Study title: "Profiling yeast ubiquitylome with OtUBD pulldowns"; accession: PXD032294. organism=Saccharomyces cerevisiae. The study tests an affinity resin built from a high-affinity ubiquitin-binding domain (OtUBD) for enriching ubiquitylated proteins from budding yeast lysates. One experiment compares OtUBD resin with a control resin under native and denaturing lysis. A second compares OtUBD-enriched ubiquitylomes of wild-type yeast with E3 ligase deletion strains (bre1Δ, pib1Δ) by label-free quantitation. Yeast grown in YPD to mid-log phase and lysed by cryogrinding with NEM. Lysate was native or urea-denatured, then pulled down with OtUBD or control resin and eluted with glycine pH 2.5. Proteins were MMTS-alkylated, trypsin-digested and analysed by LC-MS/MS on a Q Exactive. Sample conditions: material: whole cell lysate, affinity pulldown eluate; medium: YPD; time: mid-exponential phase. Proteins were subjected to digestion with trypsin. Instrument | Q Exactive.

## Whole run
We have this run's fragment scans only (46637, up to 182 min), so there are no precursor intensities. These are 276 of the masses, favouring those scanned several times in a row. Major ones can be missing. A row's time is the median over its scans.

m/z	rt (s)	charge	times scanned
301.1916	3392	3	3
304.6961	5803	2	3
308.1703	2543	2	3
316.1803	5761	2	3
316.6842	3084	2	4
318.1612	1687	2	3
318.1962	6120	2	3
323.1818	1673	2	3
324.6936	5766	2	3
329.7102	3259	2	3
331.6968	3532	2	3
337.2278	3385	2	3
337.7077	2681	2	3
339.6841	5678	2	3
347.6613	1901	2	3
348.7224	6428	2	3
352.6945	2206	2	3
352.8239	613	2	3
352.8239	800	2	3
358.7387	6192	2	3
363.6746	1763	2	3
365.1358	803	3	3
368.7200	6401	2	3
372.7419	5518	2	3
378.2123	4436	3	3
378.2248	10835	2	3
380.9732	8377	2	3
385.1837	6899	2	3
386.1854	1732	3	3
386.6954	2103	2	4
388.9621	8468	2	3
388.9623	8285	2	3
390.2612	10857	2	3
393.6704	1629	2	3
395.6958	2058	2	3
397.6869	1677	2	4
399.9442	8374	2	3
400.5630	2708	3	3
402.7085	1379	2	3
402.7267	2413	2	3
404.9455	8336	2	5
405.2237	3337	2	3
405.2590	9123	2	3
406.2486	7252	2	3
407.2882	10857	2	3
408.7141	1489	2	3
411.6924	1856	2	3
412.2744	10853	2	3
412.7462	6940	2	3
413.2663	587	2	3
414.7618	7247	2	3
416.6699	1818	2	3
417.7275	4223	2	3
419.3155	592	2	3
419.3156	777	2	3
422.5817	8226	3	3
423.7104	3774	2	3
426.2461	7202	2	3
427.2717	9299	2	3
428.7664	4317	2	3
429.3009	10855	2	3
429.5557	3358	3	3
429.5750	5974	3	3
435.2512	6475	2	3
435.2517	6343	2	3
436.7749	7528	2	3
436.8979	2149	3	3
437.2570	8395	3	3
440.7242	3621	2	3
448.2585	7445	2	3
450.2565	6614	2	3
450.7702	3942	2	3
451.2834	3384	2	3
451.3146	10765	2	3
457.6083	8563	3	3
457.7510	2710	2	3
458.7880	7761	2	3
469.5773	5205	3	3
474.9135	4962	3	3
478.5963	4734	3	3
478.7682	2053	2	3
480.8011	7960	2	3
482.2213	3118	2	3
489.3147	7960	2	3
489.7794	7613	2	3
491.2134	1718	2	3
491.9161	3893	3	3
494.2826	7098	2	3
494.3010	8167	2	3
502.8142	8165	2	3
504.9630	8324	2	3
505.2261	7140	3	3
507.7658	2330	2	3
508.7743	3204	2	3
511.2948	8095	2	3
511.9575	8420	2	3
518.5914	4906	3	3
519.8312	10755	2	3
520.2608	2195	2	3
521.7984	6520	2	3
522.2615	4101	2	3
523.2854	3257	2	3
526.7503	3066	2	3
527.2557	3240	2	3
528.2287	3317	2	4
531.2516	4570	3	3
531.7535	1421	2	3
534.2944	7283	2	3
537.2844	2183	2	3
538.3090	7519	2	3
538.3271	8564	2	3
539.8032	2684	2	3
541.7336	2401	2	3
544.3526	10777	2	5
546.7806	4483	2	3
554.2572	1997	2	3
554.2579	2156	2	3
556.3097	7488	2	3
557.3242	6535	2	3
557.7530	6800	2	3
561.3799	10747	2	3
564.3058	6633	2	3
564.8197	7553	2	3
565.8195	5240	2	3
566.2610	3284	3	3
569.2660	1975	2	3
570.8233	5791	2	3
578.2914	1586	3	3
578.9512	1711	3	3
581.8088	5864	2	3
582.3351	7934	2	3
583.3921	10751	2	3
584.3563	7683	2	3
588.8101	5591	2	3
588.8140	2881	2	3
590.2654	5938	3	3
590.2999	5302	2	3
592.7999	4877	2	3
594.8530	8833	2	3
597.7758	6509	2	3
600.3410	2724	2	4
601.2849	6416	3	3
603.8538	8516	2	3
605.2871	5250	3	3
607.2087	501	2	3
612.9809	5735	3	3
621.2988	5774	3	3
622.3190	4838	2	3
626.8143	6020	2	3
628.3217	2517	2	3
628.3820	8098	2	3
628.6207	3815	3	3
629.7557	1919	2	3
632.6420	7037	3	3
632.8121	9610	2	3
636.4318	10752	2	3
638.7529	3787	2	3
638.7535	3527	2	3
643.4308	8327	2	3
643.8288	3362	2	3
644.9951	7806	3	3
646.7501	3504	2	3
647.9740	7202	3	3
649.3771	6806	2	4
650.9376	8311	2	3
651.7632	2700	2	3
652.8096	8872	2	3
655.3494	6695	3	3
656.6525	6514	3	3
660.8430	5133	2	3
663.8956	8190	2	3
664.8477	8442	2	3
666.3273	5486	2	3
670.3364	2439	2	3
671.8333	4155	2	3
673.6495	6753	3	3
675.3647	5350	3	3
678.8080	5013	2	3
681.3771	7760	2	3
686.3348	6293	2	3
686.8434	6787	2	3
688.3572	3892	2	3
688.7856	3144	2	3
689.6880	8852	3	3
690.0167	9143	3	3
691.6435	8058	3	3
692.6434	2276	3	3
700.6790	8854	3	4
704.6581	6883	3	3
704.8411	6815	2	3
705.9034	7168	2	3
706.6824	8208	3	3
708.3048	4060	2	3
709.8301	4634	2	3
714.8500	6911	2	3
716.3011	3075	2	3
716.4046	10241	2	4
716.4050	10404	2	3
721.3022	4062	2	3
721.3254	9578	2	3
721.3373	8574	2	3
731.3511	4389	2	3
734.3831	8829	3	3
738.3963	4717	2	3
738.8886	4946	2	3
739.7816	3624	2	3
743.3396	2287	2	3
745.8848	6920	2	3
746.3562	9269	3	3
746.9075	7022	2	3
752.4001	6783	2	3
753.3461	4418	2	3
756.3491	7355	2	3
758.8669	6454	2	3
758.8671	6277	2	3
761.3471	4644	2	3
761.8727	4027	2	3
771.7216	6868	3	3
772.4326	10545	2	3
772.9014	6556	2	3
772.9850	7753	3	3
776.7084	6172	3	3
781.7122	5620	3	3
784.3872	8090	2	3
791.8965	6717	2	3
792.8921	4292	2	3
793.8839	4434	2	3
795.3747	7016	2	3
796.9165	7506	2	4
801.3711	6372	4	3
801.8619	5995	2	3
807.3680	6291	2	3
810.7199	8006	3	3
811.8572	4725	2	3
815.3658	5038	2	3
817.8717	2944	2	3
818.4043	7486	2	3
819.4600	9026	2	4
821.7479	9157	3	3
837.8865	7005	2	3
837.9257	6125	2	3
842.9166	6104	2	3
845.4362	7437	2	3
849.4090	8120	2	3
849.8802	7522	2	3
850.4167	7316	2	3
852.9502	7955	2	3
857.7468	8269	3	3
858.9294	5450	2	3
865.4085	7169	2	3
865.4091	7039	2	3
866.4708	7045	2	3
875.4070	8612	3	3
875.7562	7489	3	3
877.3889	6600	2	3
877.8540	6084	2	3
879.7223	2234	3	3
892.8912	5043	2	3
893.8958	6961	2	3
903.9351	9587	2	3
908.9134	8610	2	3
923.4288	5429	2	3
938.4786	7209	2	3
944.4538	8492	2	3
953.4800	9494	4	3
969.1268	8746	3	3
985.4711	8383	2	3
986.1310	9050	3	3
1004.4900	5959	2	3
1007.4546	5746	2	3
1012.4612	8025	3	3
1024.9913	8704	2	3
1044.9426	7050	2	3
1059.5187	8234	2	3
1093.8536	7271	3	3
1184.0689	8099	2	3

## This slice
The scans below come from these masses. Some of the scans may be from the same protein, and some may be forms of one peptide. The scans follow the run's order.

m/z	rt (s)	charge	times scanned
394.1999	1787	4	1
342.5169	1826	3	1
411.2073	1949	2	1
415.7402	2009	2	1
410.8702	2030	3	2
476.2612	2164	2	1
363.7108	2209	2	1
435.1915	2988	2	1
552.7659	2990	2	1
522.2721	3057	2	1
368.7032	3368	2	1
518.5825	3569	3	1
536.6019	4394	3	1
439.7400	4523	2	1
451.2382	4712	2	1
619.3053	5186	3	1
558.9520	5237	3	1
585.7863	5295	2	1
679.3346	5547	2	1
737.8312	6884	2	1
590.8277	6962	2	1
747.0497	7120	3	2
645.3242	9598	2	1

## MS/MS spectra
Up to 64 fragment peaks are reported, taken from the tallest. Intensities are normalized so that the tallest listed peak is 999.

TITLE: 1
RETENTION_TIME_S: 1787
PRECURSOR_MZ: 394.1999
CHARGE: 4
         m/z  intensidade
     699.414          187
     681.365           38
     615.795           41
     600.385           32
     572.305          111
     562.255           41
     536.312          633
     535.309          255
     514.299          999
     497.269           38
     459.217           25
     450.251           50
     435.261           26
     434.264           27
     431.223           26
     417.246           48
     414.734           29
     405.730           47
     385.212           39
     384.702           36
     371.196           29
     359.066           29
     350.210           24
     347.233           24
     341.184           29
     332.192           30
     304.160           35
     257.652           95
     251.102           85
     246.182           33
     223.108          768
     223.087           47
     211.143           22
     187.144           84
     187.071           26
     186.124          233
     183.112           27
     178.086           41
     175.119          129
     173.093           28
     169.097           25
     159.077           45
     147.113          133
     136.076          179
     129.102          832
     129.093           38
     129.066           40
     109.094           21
Ions assigned:
514.299,y4
699.414,y6
175.119,y1
257.652,y4²⁺
450.251,y8²⁺
417.246,y3
405.730,y7-H2O²⁺
615.795,y11²⁺
497.269,y4-NH3
304.160,y2
414.734,y7²⁺
431.223,a4
459.217,b4
350.210,y6²⁺
Top hit: TNKDTDAEGKPLER (99%)

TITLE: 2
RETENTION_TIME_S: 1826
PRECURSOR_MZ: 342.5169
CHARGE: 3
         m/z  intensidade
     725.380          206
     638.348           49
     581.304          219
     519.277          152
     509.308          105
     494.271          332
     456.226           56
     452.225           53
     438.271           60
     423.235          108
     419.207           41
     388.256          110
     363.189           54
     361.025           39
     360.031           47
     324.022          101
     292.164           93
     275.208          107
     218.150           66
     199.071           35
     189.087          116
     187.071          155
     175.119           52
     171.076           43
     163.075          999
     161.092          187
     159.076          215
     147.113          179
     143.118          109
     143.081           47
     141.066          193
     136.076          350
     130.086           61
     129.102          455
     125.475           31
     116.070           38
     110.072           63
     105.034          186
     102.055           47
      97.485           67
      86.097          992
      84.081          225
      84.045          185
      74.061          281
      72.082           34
Ions assigned:
86.097,imm L/I
129.102,y1-H2O
136.076,imm Y
74.061,y1²⁺
84.081,imm K-NH3
725.380,y6
84.045,imm E-H2O
147.113,y1
143.118,a2
275.208,y2
509.308,y4
130.086,y1-NH3
438.271,y3
456.226,y8²⁺
363.189,y6²⁺
638.348,y5
102.055,imm E
419.207,y7-NH3²⁺
Top hit: LGESEAYKK selected as M+1 (99%)

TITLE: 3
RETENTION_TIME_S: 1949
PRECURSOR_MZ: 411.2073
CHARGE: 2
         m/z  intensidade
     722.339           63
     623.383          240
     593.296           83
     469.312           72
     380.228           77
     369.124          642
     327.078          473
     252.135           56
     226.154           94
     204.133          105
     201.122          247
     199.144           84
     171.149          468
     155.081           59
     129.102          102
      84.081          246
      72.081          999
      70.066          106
Ions assigned:
72.081,imm V
201.122,a2
84.081,imm K-NH3
204.133,y2
129.102,y1-H2O
593.296,y5
722.339,y6
Top hit: VEM(ox)LEGK (98%)

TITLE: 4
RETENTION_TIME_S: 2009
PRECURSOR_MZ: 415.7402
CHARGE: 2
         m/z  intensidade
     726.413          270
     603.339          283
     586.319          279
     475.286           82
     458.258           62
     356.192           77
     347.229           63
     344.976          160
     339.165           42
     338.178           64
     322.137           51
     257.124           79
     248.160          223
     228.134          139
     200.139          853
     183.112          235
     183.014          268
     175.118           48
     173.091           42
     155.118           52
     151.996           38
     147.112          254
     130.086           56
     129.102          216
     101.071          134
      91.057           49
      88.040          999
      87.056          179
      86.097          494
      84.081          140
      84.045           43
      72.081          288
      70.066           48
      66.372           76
Ions assigned:
200.139,a2
86.097,imm L/I
72.081,imm V
603.339,y5
586.319,y5-NH3
147.112,y1
248.160,y2
129.102,y1-H2O
87.056,a1
84.081,imm K-NH3
228.134,b2
101.071,imm Q
475.286,y4
257.124,internal QQ
356.192,b3
338.178,b3-H2O
347.229,y3
458.258,y4-NH3
130.086,y1-NH3
84.045,imm Q-NH3
339.165,b3-NH3
Top hit: NLQQVTK (99%)

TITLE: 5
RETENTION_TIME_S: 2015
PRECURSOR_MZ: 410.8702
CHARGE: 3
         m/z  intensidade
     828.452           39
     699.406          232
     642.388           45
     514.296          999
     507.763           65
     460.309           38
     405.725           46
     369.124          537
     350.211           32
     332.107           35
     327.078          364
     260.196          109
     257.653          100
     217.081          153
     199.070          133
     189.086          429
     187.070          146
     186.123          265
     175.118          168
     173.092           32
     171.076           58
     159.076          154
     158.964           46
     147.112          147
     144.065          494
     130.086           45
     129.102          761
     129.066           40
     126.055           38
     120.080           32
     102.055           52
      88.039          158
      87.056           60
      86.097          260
Relative to scan 1, this peptide measures about 343.18 Da lighter. Recurring here: that scan's y1, y4, y4²⁺, y6 and y6²⁺.
Ions assigned:
514.296,y4
189.086,a2
186.123,internal GK
86.097,imm L/I
699.406,y6
175.118,y1
88.039,a1
159.076,internal DA-CO
217.081,b2
187.070,internal DA
199.070,b2-H2O
257.653,y4²⁺
507.763,y9²⁺
102.055,imm E
405.725,y7-H2O²⁺
642.388,y5
828.452,y7
332.107,b3
350.211,y6²⁺
Top hit: DTDAEGKPLER (99%)

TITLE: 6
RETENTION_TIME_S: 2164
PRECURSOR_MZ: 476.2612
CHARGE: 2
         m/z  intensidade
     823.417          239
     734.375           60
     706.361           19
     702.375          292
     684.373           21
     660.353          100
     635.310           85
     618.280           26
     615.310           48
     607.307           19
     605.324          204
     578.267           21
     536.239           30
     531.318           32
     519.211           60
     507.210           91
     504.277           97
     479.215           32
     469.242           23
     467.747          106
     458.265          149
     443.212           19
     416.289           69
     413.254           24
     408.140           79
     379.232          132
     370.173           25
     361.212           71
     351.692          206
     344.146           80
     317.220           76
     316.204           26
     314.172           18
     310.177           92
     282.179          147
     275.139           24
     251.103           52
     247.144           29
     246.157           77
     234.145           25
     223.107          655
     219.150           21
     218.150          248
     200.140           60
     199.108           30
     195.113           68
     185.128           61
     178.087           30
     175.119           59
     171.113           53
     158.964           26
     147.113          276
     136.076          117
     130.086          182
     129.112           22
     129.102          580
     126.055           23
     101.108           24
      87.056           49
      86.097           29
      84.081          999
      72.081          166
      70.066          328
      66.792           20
Ions assigned:
84.081,imm K-NH3
129.102,y1-H2O
147.113,y1
218.150,y2
823.417,y7
130.086,y1-NH3
72.081,imm V
136.076,imm Y
467.747,p-NH3²⁺
660.353,y6
507.210,internal YEDV
635.310,b5
344.146,internal EDV
408.140,internal YED
317.220,y3
416.289,y4
200.140,y2-H2O
519.211,b4-NH3
734.375,b6
531.318,y5
536.239,b4
618.280,b5-NH3
101.108,a1
275.139,b2-NH3
607.307,a5
443.212,internal EDVV
314.172,internal DVV
Top hit: KYEDVVAK (99%)

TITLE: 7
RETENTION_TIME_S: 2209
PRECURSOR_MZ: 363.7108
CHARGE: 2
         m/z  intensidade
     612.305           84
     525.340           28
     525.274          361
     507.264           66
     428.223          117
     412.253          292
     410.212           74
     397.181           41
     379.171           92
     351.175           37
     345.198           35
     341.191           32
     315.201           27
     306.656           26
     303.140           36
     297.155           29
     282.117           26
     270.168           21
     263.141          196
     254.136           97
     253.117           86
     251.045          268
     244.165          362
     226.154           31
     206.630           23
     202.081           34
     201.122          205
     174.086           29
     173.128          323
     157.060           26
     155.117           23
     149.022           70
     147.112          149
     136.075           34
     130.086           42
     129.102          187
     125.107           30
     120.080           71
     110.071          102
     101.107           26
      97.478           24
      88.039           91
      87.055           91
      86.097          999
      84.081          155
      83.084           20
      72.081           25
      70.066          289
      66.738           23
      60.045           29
Ions assigned:
86.097,imm L/I
244.165,y2
173.128,internal SI-CO
412.253,y4
70.066,imm P
201.122,internal SI
129.102,y1-H2O
84.081,imm K-NH3
147.112,y1
87.055,a1
130.086,y1-NH3
202.081,b2
226.154,y2-H2O
297.155,b3-H2O
60.045,imm S
174.086,a2
525.340,y5
315.201,y3
101.107,imm K
206.630,y4²⁺
Top hit: NSIPAPK (98%)

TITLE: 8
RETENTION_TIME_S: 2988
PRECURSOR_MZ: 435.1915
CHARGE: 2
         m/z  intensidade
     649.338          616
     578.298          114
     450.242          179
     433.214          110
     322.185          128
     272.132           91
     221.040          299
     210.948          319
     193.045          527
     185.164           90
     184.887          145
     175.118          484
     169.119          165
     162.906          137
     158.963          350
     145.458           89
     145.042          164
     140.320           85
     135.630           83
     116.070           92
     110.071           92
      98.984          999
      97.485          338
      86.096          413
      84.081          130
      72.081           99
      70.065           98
Ions assigned:
649.338,y5
193.045,a2
175.118,y1
221.040,b2
450.242,y3
322.185,y2
578.298,y4
433.214,y3-NH3
Top hit: AC(mmts)AQQFR (99%)

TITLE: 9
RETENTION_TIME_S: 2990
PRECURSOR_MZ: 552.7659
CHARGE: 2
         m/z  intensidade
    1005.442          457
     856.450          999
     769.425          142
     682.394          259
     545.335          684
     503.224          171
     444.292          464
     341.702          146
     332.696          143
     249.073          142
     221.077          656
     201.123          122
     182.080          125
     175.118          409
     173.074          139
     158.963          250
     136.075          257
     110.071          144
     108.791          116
Ions assigned:
856.450,y8
545.335,y5
221.077,a2
444.292,y4
1005.442,y9
175.118,y1
682.394,y6
503.224,y9²⁺
341.702,y6²⁺
110.071,imm H
332.696,y6-H2O²⁺
249.073,b2
769.425,y7
Top hit: VC(mmts)SSHTGLVR (99%)

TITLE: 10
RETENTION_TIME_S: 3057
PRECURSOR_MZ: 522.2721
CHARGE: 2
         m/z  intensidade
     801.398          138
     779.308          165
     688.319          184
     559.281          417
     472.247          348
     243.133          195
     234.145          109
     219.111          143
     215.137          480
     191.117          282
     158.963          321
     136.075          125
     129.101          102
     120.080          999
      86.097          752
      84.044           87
Ions assigned:
86.097,imm L/I
215.137,a2
559.281,y5
472.247,y4
243.133,b2
688.319,y6
801.398,y7
129.101,y1-H2O
84.044,imm E-H2O
Top hit: ELLESPNNK (99%)

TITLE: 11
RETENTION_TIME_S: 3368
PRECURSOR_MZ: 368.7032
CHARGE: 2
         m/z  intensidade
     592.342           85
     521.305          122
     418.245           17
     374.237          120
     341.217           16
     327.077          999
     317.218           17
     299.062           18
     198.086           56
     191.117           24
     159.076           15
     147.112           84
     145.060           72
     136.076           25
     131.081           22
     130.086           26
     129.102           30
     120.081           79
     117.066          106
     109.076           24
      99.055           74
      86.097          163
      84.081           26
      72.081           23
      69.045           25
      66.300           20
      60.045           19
Ions assigned:
86.097,imm L/I
521.305,y5
374.237,y4
117.066,a2
592.342,y6
147.112,y1
120.081,imm F
145.060,b2
198.086,b3-H2O
129.102,y1-H2O
130.086,y1-NH3
84.081,imm K-NH3
131.081,internal SA-CO
60.045,imm S
317.218,y3
159.076,internal SA
Top hit: GSAFGGIK (99%)

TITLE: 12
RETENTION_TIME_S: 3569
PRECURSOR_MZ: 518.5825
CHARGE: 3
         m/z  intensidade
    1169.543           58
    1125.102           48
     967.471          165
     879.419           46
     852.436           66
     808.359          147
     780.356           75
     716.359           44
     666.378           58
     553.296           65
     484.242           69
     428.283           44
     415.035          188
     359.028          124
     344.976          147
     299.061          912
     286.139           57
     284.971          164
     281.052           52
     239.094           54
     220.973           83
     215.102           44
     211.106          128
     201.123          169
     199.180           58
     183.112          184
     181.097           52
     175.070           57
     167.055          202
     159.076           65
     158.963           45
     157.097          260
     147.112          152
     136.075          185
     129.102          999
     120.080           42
Ions assigned: -
Top hit: no confident match

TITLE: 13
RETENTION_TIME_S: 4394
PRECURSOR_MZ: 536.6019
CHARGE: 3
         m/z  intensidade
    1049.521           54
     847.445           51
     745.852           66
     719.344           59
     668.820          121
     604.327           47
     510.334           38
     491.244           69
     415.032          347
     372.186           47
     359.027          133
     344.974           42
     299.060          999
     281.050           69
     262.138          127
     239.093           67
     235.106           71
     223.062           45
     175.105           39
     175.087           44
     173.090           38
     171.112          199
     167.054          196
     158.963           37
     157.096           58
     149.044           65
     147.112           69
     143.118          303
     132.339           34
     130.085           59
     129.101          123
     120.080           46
Ions assigned: -
Top hit: not identified

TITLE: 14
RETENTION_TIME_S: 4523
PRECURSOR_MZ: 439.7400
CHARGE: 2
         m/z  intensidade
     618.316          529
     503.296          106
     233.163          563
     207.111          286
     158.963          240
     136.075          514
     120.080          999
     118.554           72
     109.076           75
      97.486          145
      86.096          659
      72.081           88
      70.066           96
Ions assigned: -
Top hit: none found

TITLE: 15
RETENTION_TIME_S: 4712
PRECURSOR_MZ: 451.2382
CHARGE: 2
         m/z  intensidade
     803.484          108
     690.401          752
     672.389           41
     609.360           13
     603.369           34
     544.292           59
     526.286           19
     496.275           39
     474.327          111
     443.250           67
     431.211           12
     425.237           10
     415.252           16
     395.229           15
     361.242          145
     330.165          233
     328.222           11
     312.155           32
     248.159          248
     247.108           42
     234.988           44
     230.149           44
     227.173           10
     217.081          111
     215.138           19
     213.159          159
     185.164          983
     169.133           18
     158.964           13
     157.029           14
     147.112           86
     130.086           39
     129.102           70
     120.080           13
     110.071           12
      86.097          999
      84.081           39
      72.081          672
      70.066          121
Ions assigned:
86.097,imm L/I
248.159,y2
147.112,y1
129.102,y1-H2O
230.149,y2-H2O
84.081,imm K-NH3
130.086,y1-NH3
496.275,y4
395.229,y3
120.080,imm F
609.360,y5
Top hit: EYITFTK (95%)

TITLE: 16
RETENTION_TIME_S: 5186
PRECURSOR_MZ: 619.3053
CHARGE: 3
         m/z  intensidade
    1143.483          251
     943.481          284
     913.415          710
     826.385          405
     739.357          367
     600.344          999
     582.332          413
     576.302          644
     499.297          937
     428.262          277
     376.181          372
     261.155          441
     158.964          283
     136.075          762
Ions assigned:
600.344,b6
499.297,b5
136.075,imm Y
913.415,y9
576.302,y6
261.155,y3
582.332,b6-H2O
826.385,y8
376.181,y4
739.357,y7
943.481,b9
428.262,b4
1143.483,y11
Top hit: RGTIATLDDSSYSIDGGK (99%)

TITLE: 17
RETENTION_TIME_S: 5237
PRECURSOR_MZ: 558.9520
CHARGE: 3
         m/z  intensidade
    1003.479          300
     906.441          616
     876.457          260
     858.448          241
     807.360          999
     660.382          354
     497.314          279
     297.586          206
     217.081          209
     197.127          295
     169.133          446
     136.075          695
Ions assigned: -
Top hit: no peptide assigned

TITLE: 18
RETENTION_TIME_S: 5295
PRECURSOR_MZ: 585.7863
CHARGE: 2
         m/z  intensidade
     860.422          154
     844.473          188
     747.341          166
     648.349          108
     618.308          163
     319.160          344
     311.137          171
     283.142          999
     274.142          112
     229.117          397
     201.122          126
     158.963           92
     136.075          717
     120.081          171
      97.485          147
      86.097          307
Ions assigned:
283.142,a2
136.075,imm Y
229.117,internal VE
319.160,y3
86.097,imm L/I
120.081,imm F
311.137,b2
747.341,y7
618.308,y6
860.422,y8
201.122,internal VE-CO
274.142,y5²⁺
Top hit: YFIEAVEN(deam)GK (90%)

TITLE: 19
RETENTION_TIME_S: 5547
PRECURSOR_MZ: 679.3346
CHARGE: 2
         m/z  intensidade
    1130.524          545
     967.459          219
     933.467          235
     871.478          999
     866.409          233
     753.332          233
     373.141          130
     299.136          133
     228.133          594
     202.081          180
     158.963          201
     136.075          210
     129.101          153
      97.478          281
Ions assigned:
228.133,b2
1130.524,y9
866.409,y7
753.332,y6
967.459,y8
136.075,imm Y
129.101,y1-H2O
Top hit: INYTIDESFQK (90%)

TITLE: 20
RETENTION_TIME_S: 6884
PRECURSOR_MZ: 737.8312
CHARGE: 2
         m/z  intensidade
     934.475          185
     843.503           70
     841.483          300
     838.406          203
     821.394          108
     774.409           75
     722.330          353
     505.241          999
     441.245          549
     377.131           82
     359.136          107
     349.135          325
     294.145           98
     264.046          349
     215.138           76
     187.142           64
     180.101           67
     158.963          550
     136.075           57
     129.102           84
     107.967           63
Ions assigned:
505.241,y4
441.245,y4-CH4SO
264.046,b3
349.135,a4
838.406,y7
821.394,y7-NH3
359.136,internal PNM(ox)
294.145,y2
129.102,y1-H2O
377.131,b4
774.409,y7-CH4SO
136.075,imm Y
Top hit: C(mmts)GGLLM(ox)YGIPNM(ox)K (90%)

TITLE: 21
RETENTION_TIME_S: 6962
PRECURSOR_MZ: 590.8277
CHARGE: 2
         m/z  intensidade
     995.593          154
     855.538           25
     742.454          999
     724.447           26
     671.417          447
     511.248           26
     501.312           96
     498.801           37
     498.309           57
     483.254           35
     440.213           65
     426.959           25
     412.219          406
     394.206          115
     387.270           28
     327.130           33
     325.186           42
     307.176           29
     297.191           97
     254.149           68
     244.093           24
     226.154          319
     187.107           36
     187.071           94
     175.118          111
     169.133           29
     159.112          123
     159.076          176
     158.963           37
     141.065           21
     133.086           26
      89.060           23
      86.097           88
Ions assigned: -
Top hit: no peptide assigned

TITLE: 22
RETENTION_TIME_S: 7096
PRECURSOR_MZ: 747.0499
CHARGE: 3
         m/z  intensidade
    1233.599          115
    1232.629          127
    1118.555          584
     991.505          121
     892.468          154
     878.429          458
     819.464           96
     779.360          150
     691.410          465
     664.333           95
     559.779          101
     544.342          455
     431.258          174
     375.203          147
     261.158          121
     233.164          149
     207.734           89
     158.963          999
Ions assigned: -
Top hit: not identified

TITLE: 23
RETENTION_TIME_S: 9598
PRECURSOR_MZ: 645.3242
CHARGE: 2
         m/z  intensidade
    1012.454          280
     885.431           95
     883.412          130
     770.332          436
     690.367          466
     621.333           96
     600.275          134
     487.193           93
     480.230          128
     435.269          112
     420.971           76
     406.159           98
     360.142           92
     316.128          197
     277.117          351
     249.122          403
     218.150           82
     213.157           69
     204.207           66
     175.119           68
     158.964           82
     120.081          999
Ions assigned:
120.081,imm F
690.367,y6
316.128,b3
600.275,b6
480.230,y4
487.193,b5
360.142,internal PIC(mmts)
218.150,y2
Top hit: (pyro)-QGFGNLPIC(mmts)IAK (90%)

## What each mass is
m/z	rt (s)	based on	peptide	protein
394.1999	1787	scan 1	TNKDTDAEGKPLER	EFT1
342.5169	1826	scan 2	LGESEAYKK selected as M+1	TIM44
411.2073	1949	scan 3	VEM(ox)LEGK	HEM12
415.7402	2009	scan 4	NLQQVTK	MGE1
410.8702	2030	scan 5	DTDAEGKPLER	EFT1
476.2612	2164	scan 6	KYEDVVAK	RPL16A (or a close relative)
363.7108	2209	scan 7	NSIPAPK	ABP1
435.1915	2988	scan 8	AC(mmts)AQQFR	ADE3
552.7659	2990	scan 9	VC(mmts)SSHTGLVR	RPS29B
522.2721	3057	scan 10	ELLESPNNK	YPR1
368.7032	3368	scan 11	GSAFGGIK	SFA1
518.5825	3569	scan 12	not assigned	-
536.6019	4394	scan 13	not assigned	-
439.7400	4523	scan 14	not assigned	-
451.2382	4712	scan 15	EYITFTK	PRD1
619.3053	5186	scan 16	RGTIATLDDSSYSIDGGK	GLT1
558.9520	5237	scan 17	not assigned	-
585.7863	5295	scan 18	YFIEAVEN(deam)GK	TMA46
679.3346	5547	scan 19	INYTIDESFQK	SPA2
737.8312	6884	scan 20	C(mmts)GGLLM(ox)YGIPNM(ox)K	GLT1
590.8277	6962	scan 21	not assigned	-
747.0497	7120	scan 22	not assigned	-
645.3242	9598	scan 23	(pyro)-QGFGNLPIC(mmts)IAK	ADE3 (or a close relative)

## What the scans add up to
- Scans 1 and 5: 2 peptides of Elongation factor 2 (EFT1, P32324). These scans cover residues 258-271 of its 842 residues.
- Scans 8 and 23: 2 peptides of C-1-tetrahydrofolate synthase, cytoplasmic (ADE3, P07245). These scans cover residues 10-16 and 867-878 of its 946 residues. 1 of the peptides could also come from a close relative.
- Scans 16 and 20: 2 peptides of Glutamate synthase [NADH] (GLT1, Q12680). These scans cover residues 1817-1829 and 2068-2085 of its 2145 residues.